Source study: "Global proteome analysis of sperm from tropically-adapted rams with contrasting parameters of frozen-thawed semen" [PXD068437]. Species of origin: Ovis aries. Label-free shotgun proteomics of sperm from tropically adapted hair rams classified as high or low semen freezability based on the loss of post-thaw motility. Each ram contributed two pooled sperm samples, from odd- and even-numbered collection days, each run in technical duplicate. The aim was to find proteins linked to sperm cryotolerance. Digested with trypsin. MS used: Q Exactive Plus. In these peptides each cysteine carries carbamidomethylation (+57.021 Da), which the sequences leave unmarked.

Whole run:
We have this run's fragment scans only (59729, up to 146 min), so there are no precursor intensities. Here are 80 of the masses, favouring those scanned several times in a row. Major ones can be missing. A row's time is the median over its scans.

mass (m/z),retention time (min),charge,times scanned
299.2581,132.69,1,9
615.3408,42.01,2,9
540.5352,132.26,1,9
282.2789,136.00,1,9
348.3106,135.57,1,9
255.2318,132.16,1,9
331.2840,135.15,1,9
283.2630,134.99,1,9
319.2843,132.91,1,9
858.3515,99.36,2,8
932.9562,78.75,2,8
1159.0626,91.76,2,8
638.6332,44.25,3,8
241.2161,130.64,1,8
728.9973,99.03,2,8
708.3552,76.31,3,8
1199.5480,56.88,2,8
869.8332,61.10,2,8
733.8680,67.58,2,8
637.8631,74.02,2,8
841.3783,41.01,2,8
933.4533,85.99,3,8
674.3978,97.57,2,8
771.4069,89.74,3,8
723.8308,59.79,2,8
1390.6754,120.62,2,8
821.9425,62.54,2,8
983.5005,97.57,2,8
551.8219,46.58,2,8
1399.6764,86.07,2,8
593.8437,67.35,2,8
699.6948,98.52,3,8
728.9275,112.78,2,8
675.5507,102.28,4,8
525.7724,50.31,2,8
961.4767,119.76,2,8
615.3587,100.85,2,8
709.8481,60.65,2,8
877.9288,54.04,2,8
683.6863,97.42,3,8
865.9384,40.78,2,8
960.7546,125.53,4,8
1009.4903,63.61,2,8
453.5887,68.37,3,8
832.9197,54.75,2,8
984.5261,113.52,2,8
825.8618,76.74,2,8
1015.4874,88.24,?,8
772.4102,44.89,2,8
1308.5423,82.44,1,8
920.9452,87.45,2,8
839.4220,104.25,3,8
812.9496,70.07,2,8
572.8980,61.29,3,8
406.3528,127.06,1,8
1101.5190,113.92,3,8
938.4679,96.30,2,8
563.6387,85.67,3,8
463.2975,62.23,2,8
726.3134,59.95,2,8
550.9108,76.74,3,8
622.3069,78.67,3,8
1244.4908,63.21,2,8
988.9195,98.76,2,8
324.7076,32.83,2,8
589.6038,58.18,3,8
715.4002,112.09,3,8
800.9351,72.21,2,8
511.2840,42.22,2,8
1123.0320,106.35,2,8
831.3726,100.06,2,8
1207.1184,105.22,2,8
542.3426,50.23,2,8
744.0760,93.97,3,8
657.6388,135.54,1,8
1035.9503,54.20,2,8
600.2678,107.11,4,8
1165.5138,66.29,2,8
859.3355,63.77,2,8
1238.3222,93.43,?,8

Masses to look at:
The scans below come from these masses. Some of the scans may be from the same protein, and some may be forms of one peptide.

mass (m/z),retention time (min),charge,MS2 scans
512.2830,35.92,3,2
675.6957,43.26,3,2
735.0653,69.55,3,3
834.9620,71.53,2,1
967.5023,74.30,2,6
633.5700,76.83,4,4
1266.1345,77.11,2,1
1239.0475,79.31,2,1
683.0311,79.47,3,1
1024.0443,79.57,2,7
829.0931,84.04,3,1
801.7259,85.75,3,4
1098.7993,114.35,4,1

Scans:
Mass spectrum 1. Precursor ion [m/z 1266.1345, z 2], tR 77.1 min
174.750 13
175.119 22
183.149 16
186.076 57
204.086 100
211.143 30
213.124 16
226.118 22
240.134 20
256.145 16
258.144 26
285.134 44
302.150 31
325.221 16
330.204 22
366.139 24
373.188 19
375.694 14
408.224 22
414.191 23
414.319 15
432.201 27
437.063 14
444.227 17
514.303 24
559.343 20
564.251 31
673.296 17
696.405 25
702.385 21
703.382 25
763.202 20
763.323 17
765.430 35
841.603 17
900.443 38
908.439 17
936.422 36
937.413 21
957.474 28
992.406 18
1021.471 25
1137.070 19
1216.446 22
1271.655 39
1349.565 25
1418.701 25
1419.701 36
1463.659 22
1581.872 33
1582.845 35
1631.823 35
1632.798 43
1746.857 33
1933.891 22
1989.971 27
Ion assignments: 559.343 y5, 696.405 y6, 957.474 y8, 1271.655 y11, 1418.701 y12, 1631.823 y14, 1746.857 y15, 1989.971 y18, 900.443 b9, 211.143 b2-NH3, 1419.701 y12+i
Sequences that fit:
* KVNAEGSVDNVFSQVCTHLDALK | 0.90
Protein: Adenylate kinase 1 (AK1, A0AC11BVM3)

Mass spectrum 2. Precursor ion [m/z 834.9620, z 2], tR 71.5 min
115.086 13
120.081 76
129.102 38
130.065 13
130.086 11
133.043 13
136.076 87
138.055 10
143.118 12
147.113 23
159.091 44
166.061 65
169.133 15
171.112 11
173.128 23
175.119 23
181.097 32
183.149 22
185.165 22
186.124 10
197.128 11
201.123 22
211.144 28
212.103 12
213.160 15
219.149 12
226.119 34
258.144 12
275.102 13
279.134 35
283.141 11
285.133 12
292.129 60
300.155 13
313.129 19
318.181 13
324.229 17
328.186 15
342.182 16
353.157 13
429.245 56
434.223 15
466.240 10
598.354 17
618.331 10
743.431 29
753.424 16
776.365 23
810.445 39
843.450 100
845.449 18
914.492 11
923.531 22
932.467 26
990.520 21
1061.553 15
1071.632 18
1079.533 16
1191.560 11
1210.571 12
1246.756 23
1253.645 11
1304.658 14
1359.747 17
Ion assignments: 147.113 y1, 429.245 y4, 753.424 y7, 810.445 y8, 923.531 y9, 1246.756 y12, 292.129 b2, 129.102 y1-H2O, 130.086 y1-NH3, 275.102 b2-NH3, 283.141 PAN internal, 324.229 PLL internal, 342.182 MPL internal, 136.076 immonium Y
Sequences that fit:
* YQMPLLLGPNLPANK | 0.99
Protein: Uncharacterized protein (JEQ12_007849, A0A6P3EE92)

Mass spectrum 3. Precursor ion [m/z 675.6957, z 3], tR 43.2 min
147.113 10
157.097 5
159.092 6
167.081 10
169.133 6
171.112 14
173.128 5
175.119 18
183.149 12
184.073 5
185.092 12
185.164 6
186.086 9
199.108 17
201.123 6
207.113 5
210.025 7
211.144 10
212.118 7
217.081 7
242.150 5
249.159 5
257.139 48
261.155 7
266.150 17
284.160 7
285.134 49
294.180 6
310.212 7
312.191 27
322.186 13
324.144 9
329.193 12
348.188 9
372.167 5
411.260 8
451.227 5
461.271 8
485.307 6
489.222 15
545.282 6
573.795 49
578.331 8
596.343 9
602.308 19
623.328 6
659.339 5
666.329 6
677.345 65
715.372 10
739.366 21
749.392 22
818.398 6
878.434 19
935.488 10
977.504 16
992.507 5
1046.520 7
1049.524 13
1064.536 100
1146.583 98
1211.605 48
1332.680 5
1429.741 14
Ion assignments: 175.119 y1, 329.193 y3, 489.222 y4, 602.308 y5, 739.366 y6, 935.488 y8, 992.507 y9, 1049.524 y10, 1146.583 y11, 573.795 y11^2, 623.328 y12^2, 1332.680 y13, 1429.741 y14, 715.372 y14^2, 199.108 b2, 312.191 b3, 411.260 b4, 596.343 b6, 294.180 b3-H2O, 578.331 b6-H2O, 171.112 a2, 266.150 PSV-H2O internal, 284.160 PSV internal, 310.212 PIV internal, 545.282 PGGPVH internal
Sequences that fit:
* TPIVGQPSVPGGPVHLCPGR | 0.99
Protein: Alpha-2-HS-glycoprotein (AHSG, P29701)
Probably co-isolated: HFSVEGQLEFR/2 at m/z 674.84, with 285.134 b2, 322.186 y2, 372.167 b3, 451.227 y3, 749.392 y6, 878.434 y7, 977.504 y8, 1064.536 y9, 1211.605 y10

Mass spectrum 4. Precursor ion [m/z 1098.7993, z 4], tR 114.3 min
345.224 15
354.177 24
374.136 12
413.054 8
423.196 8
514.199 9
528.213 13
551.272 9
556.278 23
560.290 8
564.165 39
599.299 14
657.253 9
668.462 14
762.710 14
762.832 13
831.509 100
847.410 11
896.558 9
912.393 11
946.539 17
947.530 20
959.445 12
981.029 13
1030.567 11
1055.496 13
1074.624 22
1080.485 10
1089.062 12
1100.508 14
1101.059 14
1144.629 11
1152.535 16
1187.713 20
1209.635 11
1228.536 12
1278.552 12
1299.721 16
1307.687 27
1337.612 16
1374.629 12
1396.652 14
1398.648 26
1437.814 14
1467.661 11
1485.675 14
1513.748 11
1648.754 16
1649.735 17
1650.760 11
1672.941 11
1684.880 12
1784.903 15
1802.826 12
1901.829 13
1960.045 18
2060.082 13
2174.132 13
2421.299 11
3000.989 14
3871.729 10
Ion assignments: 345.224 y3, 831.509 y7, 946.539 y8, 1074.624 y9, 1187.713 y10, 1672.941 y14, 1960.045 y17, 2174.132 y19, 1209.635 y21^2, 1307.687 y23^2, 1152.535 b11, 354.177 PQQ internal, 556.278 PVMLD internal
Sequences that fit:
* LALYTACGGMNPQQCLPVMLDVGTENEELLKDPLYIGLR | 0.90
Protein: Malic enzyme 1 (ME1, A0AC11EHE7)

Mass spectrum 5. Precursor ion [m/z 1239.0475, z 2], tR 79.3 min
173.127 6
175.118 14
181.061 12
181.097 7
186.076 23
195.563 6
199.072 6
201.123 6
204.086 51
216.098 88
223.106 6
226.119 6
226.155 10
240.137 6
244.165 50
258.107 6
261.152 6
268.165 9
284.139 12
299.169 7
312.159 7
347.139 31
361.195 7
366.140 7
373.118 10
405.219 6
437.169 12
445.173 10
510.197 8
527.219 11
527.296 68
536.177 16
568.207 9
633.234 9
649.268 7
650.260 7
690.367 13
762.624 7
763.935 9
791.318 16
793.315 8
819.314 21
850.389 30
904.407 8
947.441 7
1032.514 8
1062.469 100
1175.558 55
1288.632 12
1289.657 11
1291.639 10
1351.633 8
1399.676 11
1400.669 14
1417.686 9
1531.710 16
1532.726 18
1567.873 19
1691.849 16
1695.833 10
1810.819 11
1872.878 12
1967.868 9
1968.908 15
Ion assignments: 244.165 y2, 527.296 y4, 690.367 y5, 850.389 y6, 1062.469 y8, 1175.558 y9, 1288.632 y10, 1531.710 y12, 1967.868 y16, 216.098 b2, 347.139 b3, 510.197 b4, 226.155 y2-H2O, 1399.676 y11-NH3, 199.072 b2-NH3, 650.260 b6-H2O, 284.139 PW internal, 373.118 PDC internal, 437.169 YSAD internal, 536.177 PDCY internal, 633.234 PDCYP internal, 819.314 PDCYPW internal, 1400.669 y11-NH3+i, 1532.726 y12+i
Sequences that fit:
* SQMYSADYDQILPDCYPWPK | 0.99
Protein: Malic enzyme 1 (ME1, A0AC11EHE7)

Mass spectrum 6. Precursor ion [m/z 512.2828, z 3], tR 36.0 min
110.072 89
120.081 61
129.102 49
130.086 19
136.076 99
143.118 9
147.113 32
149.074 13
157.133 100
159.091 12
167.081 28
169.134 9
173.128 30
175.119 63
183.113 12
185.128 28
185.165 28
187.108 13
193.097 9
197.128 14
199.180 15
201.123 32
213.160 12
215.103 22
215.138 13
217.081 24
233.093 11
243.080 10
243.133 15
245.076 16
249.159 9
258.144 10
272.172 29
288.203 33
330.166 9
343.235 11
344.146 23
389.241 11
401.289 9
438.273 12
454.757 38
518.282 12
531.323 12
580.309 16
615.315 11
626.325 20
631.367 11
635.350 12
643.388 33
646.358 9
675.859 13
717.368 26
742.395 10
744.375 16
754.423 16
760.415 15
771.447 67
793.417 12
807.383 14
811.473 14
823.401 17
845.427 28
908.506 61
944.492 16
Ion assignments: 175.119 y1, 288.203 y2, 401.289 y3, 643.388 y5, 771.447 y6, 908.506 y7, 454.757 y7^2, 626.325 y10^2, 675.859 y11^2, 185.128 b2, 754.423 y6-NH3, 615.315 b11-H2O^2, 157.133 a2, 344.146 VDE internal, 110.072 immonium H
Sequences that fit:
* AIVDEVHQNQILR | 0.99
Protein: Uncharacterized protein (JEQ12_000225, A0A6P3E672)

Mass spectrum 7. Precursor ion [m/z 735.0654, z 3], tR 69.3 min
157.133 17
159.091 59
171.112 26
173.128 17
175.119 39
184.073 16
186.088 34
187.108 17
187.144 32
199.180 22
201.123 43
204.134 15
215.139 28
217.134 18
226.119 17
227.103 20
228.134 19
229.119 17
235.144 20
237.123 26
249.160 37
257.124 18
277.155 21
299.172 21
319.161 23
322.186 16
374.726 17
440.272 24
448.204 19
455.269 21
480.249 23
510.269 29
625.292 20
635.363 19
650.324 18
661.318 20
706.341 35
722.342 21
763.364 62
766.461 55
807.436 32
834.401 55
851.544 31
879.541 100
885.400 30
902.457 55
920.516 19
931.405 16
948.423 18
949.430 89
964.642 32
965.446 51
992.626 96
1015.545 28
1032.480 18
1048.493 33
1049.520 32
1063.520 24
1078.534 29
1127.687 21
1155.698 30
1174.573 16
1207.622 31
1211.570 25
Ion assignments: 480.249 y4, 706.341 y6, 763.364 y7, 834.401 y8, 949.430 y9, 1048.493 y10, 1211.570 y11, 455.269 b4, 766.461 b7, 879.541 b8, 440.272 b8^2, 992.626 b9, 1155.698 b10, 931.405 y9-H2O, 1015.545 y19-NH3^2, 635.363 b6-H2O, 374.726 b7-H2O^2, 851.544 a8, 1127.687 a10, 226.119 AGP internal, 299.172 IGQ internal
Sequences that fit:
* RIGQPTLLLYVDAGPETMTK | 0.99
Protein: Adenylate kinase 1 (AK1, A0AC11BVM3)

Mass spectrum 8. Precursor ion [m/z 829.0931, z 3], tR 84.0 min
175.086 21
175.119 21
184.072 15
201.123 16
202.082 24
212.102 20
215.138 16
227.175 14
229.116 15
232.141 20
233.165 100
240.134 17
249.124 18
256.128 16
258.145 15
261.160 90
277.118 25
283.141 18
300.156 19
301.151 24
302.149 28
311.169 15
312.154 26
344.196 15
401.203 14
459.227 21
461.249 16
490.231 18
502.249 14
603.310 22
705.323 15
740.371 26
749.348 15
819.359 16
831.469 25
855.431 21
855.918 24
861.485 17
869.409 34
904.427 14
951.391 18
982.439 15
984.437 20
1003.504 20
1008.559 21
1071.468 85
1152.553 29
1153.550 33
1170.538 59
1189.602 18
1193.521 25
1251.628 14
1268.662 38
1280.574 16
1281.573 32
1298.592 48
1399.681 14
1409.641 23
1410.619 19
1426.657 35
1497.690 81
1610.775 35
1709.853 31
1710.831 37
Ion assignments: 175.119 y1, 232.141 y2, 490.231 y4, 603.310 y5, 740.371 y6, 869.409 y7, 984.437 y8, 1071.468 y9, 1170.538 y10, 1298.592 y11, 1426.657 y12, 1497.690 y13, 749.348 y13^2, 1610.775 y14, 1709.853 y15, 855.431 y15^2, 261.160 b2, 1280.574 y11-H2O, 1281.573 y11-NH3, 1409.641 y12-NH3, 705.323 y12-NH3^2, 233.165 a2, 201.123 EV-CO internal, 215.138 LT internal, 229.116 EV internal, 300.156 AEV internal, 401.203 TAEV internal
Sequences that fit:
* IFLTTAEVIAQQVSDEHLEEGR | 0.99
Protein: Malic enzyme 1 (ME1, A0AC11EHE7)

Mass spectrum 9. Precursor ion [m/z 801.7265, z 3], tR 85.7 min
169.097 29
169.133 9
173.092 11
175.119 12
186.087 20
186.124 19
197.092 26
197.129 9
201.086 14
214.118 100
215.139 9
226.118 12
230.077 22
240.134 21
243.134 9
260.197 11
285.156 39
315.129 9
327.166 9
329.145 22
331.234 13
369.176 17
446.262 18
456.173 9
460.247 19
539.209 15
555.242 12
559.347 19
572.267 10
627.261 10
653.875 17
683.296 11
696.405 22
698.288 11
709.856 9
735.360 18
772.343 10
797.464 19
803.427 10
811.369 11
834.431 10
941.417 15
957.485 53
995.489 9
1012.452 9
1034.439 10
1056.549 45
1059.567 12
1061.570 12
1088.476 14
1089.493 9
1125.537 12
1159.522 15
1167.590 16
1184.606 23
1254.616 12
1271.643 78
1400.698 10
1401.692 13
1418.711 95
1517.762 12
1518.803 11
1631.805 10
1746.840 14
Relative to scan 1, this peptide measures about 128.10 Da lighter. The peaks in common include that scan's y5, y6, y8, y11, y12, y14 and y15. Moved by the same mass: scan 1's b9 to 772.343 (b8 here).
Ion assignments: 260.197 y2, 331.234 y3, 446.262 y4, 559.347 y5, 696.405 y6, 957.485 y8, 1056.549 y9, 1184.606 y10, 1271.643 y11, 1418.711 y12, 709.856 y12^2, 1517.762 y13, 1631.805 y14, 1746.840 y15, 995.489 y18^2, 214.118 b2, 285.156 b3, 772.343 b8, 1167.590 y10-NH3, 1254.616 y11-NH3, 1400.698 y12-H2O, 1401.692 y12-NH3, 197.092 b2-NH3, 186.124 a2, 173.092 AE-CO internal, 186.087 NA internal, 201.086 AE internal, 230.077 DN internal, 315.129 NAE internal, 329.145 VDN internal
Sequences that fit:
* VNAEGSVDNVFSQVCTHLDALK | 0.99
Protein: Adenylate kinase 1 (AK1, A0AC11BVM3)

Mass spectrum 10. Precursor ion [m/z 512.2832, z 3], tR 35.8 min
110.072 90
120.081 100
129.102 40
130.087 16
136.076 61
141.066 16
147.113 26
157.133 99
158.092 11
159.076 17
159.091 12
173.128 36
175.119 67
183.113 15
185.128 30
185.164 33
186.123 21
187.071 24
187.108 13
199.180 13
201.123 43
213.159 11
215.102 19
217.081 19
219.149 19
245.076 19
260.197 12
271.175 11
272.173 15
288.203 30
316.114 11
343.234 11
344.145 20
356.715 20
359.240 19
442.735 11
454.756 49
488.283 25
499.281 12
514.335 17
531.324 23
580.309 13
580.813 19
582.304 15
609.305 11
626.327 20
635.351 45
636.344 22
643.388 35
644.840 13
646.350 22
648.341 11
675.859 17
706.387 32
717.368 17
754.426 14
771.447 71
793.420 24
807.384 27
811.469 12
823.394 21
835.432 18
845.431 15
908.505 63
The same precursor as scan 6 and at about the same time. Shared peaks include scan 6's y1, y2, y5, y6, y7, y7^2, y10^2 and y11^2.
Ion assignments: 175.119 y1, 288.203 y2, 643.388 y5, 771.447 y6, 908.505 y7, 454.756 y7^2, 626.327 y10^2, 675.859 y11^2, 185.128 b2, 158.092 y1-NH3, 271.175 y2-NH3, 754.426 y6-NH3, 157.133 a2, 344.145 VDE internal, 110.072 immonium H
Sequences that fit:
* AIVDEVHQNQILR | 0.99
Protein: Uncharacterized protein (JEQ12_000225, A0A6P3E672)

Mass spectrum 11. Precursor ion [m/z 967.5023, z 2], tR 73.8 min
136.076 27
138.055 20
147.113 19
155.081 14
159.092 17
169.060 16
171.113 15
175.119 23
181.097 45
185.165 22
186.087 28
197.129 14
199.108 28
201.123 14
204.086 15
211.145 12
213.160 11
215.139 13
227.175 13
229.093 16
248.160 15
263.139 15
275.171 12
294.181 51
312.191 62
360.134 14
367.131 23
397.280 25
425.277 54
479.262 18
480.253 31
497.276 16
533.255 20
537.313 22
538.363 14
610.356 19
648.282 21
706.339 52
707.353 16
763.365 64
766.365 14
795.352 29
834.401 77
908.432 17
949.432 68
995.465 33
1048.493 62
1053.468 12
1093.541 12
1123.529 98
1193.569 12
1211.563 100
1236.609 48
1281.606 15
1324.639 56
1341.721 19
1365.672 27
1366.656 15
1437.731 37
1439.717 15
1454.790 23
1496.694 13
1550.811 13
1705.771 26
Compared with scan 7, the neutral mass is about 269.18 Da lighter. Shared peaks include scan 7's y4, y6, y7, y8, y9, y10 and y11. Moved by the same mass: that scan's b4 to 186.087 (b2 here), b7 to 497.276 (b5 here), b8 to 610.356 (b6 here).
Ion assignments: 147.113 y1, 248.160 y2, 480.253 y4, 706.339 y6, 763.365 y7, 834.401 y8, 949.432 y9, 1048.493 y10, 1211.563 y11, 1324.639 y12, 1437.731 y13, 1550.811 y14, 186.087 b2, 497.276 b5, 610.356 b6, 169.060 b2-NH3, 479.262 b5-H2O, 155.081 GP internal, 171.113 PT-CO internal, 181.097 PT-H2O internal, 197.129 TL-H2O internal, 199.108 PT internal, 215.139 TL internal, 227.175 LL internal, 263.139 YV internal, 294.181 PTL-H2O internal, 312.191 PTL internal, 425.277 PTLL internal, 538.363 PTLLL internal, 136.076 immonium Y
Sequences that fit:
* GQPTLLLYVDAGPETMTK | 0.99
Protein: Adenylate kinase 1 (AK1, A0AC11BVM3)

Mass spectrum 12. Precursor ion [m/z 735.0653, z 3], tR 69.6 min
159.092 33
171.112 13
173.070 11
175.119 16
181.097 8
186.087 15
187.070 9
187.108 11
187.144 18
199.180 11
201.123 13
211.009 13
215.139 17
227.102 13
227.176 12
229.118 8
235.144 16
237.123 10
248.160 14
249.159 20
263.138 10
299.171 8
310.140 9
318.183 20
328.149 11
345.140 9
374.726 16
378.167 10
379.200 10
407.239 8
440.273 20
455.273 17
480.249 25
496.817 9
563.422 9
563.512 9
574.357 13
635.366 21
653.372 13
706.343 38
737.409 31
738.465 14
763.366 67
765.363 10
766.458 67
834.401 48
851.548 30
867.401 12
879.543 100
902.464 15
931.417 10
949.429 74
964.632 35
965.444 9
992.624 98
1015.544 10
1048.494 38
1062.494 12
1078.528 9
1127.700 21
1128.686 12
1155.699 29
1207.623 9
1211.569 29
Same precursor as scan 7 and at about the same time. Recurring here: that scan's b10, y4, y6, y7, y8, y9, y10 and y11.
Ion assignments: 248.160 y2, 379.200 y3, 480.249 y4, 706.343 y6, 763.366 y7, 834.401 y8, 949.429 y9, 1048.494 y10, 1211.569 y11, 455.273 b4, 653.372 b6, 766.458 b7, 879.543 b8, 440.273 b8^2, 992.624 b9, 496.817 b9^2, 1155.699 b10, 181.097 y3-H2O^2, 931.417 y9-H2O, 635.366 b6-H2O, 318.183 b6-H2O^2, 374.726 b7-H2O^2, 738.465 a7, 851.548 a8, 964.632 a9, 1127.700 a10, 171.112 IG internal, 186.087 GQ internal, 187.070 DA internal, 187.144 TL-CO internal, 199.180 LL-CO internal, 215.139 TL internal, 227.102 PE internal, 227.176 LL internal, 235.144 YV-CO internal, 263.138 YV internal, 299.171 IGQ internal, 310.140 PET-H2O internal, 328.149 PET internal, 378.167 YVD internal
Sequences that fit:
* RIGQPTLLLYVDAGPETMTK | 0.99
Protein: Adenylate kinase 1 (AK1, A0AC11BVM3)

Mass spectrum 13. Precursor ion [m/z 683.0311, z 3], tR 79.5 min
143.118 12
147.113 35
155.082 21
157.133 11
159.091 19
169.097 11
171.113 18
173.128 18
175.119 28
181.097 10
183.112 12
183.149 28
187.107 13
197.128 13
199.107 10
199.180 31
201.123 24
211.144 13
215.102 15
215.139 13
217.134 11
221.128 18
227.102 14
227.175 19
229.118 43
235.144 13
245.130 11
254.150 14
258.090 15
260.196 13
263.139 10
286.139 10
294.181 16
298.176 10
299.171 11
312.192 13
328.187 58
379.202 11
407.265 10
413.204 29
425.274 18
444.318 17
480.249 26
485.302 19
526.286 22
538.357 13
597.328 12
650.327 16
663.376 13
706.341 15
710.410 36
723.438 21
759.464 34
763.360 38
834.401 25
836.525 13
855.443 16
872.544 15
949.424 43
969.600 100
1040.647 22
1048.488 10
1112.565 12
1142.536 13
Relative to scan 11, this peptide measures about 113.08 Da heavier. Recurring here: that scan's y1, y4, y6, y7, y8, y9 and y10. Moved by the same mass: scan 11's b2 to 299.171 (b3 here), b6 to 723.438 (b7 here).
Ion assignments: 147.113 y1, 379.202 y3, 480.249 y4, 706.341 y6, 763.360 y7, 834.401 y8, 949.424 y9, 1048.488 y10, 171.113 b2, 299.171 b3, 723.438 b7, 836.525 b8, 181.097 y3-H2O^2, 143.118 a2, 286.139 VDA internal, 294.181 PTL-H2O internal, 312.192 PTL internal, 425.274 PTLL internal, 538.357 PTLLL internal
Sequences that fit:
* IGQPTLLLYVDAGPETMTK | 0.99
Protein: Adenylate kinase 1 (AK1, A0AC11BVM3)

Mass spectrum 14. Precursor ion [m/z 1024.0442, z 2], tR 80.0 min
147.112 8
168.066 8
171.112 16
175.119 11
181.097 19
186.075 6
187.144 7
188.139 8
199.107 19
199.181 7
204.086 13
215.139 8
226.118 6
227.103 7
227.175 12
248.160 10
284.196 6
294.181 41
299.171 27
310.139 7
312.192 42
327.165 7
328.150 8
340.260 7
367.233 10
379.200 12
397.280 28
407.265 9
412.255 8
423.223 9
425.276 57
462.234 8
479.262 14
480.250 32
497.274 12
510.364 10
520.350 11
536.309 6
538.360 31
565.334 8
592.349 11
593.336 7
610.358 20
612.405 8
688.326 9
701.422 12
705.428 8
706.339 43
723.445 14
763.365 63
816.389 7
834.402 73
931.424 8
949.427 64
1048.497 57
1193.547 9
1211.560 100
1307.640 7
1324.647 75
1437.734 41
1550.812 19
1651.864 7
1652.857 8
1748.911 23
The same neutral mass as scan 13, in a different charge state and at about the same time. The peaks in common include scan 13's y1, y3, y4, y6, y7, y8, y9 and y10.
Ion assignments: 147.112 y1, 248.160 y2, 379.200 y3, 480.250 y4, 706.339 y6, 763.365 y7, 834.402 y8, 949.427 y9, 1048.497 y10, 1211.560 y11, 1324.647 y12, 1437.734 y13, 1550.812 y14, 1651.864 y15, 1748.911 y16, 171.112 b2, 299.171 b3, 497.274 b5, 610.358 b6, 723.445 b7, 462.234 y4-H2O, 688.326 y6-H2O, 816.389 y8-H2O, 931.424 y9-H2O, 1193.547 y11-H2O, 479.262 b5-H2O, 592.349 b6-H2O, 593.336 b6-NH3, 705.428 b7-H2O, 181.097 PT-H2O internal, 187.144 TL-CO internal, 199.107 PT internal, 199.181 LL-CO internal, 215.139 TL internal, 226.118 QP internal, 227.103 PE internal, 227.175 LL internal, 294.181 PTL-H2O internal, 310.139 PET-H2O internal, 312.192 PTL internal, 327.165 QPT internal, 328.150 PET internal, 340.260 LLL internal, 425.276 PTLL internal, 538.360 PTLLL internal, 701.422 PTLLLY internal, 1652.857 y15+i
Sequences that fit:
* IGQPTLLLYVDAGPETMTK | 0.99
Protein: Adenylate kinase 1 (AK1, A0AC11BVM3)

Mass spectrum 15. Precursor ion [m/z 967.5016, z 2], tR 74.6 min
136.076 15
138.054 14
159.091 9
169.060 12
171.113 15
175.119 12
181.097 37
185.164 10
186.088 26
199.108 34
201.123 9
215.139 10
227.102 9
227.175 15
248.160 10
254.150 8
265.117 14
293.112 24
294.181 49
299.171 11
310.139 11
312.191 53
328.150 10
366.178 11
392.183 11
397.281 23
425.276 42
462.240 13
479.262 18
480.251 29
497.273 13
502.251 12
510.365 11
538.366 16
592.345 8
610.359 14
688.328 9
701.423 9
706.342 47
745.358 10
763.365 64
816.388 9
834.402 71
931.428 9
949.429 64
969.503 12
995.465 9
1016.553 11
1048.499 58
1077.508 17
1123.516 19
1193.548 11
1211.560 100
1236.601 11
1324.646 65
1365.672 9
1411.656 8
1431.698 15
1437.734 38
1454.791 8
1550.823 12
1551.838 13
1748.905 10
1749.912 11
Same precursor as scan 11. The peaks in common include scan 11's y7, y8, y9, y10, y11, y12, y13 and y14.
Ion assignments: 248.160 y2, 480.251 y4, 706.342 y6, 763.365 y7, 834.402 y8, 949.429 y9, 1048.499 y10, 1211.560 y11, 1324.646 y12, 1437.734 y13, 1550.823 y14, 1748.905 y16, 186.088 b2, 497.273 b5, 610.359 b6, 462.240 y4-H2O, 688.328 y6-H2O, 745.358 y7-H2O, 816.388 y8-H2O, 931.428 y9-H2O, 1193.548 y11-H2O, 169.060 b2-NH3, 366.178 b4-H2O, 479.262 b5-H2O, 592.345 b6-H2O, 171.113 PT-CO internal, 181.097 PT-H2O internal, 199.108 PT internal, 215.139 TL internal, 227.102 PE internal, 227.175 LL internal, 294.181 PTL-H2O internal, 310.139 PET-H2O internal, 312.191 PTL internal, 328.150 PET internal, 425.276 PTLL internal, 701.423 PTLLLY internal, 136.076 immonium Y, 1551.838 y14+i, 1749.912 y16+i
Sequences that fit:
* GQPTLLLYVDAGPETMTK | 0.99
Protein: Adenylate kinase 1 (AK1, A0AC11BVM3)

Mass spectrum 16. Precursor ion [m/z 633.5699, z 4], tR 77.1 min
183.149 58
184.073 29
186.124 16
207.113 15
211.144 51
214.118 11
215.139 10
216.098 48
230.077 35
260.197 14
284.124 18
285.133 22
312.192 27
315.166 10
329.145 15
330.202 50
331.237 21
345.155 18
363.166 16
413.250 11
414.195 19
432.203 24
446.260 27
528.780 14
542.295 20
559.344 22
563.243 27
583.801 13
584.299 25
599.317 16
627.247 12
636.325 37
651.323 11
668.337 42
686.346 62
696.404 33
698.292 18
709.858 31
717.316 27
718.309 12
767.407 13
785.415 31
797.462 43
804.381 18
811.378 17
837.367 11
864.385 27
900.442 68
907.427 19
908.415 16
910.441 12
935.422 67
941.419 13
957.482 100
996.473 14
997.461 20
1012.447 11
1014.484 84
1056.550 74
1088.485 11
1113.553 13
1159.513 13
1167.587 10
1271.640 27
Same neutral mass as scan 1, at another charge and at about the same time. The peaks in common include scan 1's b9, y5, y6, y8 and y11.
Ion assignments: 260.197 y2, 331.237 y3, 446.260 y4, 559.344 y5, 696.404 y6, 957.482 y8, 1056.550 y9, 528.780 y9^2, 1271.640 y11, 636.325 y11^2, 709.858 y12^2, 413.250 b4, 542.295 b5, 599.317 b6, 686.346 b7, 785.415 b8, 900.442 b9, 1014.484 b10, 1113.553 b11, 1167.587 y10-NH3, 583.801 y10-H2O^2, 584.299 y10-NH3^2, 211.144 b2-NH3, 668.337 b7-H2O, 767.407 b8-H2O, 996.473 b10-H2O, 997.461 b10-NH3, 186.124 VN-CO internal, 214.118 VN internal, 216.098 SQ internal, 230.077 DN internal, 315.166 SQV internal, 329.145 VDN internal, 345.155 FSQ-H2O internal, 363.166 FSQ internal, 414.195 VNAE internal
Sequences that fit:
* KVNAEGSVDNVFSQVCTHLDALK | 0.99
Protein: Adenylate kinase 1 (AK1, A0AC11BVM3)

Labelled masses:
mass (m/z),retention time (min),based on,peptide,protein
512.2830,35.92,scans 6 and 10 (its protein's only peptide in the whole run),AIVDEVHQNQILR,Uncharacterized protein (A0A6P3E672) (rests on one peptide)
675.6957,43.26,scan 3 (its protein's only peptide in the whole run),TPIVGQPSVPGGPVHLCPGR,AHSG (rests on one peptide)
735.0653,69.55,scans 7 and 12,RIGQPTLLLYVDAGPETMTK,AK1
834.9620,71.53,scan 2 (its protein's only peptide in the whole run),YQMPLLLGPNLPANK,Uncharacterized protein (A0A6P3EE92) (rests on one peptide)
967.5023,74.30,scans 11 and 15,GQPTLLLYVDAGPETMTK,AK1
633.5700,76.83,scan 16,KVNAEGSVDNVFSQVCTHLDALK,AK1
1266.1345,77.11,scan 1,KVNAEGSVDNVFSQVCTHLDALK,AK1
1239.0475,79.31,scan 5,SQMYSADYDQILPDCYPWPK,ME1
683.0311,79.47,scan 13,IGQPTLLLYVDAGPETMTK,AK1
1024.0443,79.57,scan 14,IGQPTLLLYVDAGPETMTK,AK1
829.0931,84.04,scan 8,IFLTTAEVIAQQVSDEHLEEGR,ME1
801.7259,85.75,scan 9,VNAEGSVDNVFSQVCTHLDALK,AK1
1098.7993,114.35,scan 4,LALYTACGGMNPQQCLPVMLDVGTENEELLKDPLYIGLR,ME1

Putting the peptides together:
- Scans 1, 7, 9, 11, 12, 13, 14, 15 and 16: 5 peptides of Adenylate kinase 1 (AK1, A0AC11BVM3). These scans cover residues 160-179 and 224-246 of its 246 residues.
- Scans 4, 5 and 8: 3 peptides of Malic enzyme 1 (ME1, A0AC11EHE7). These scans cover residues 200-238, 503-524 and 568-587 of its 597 residues.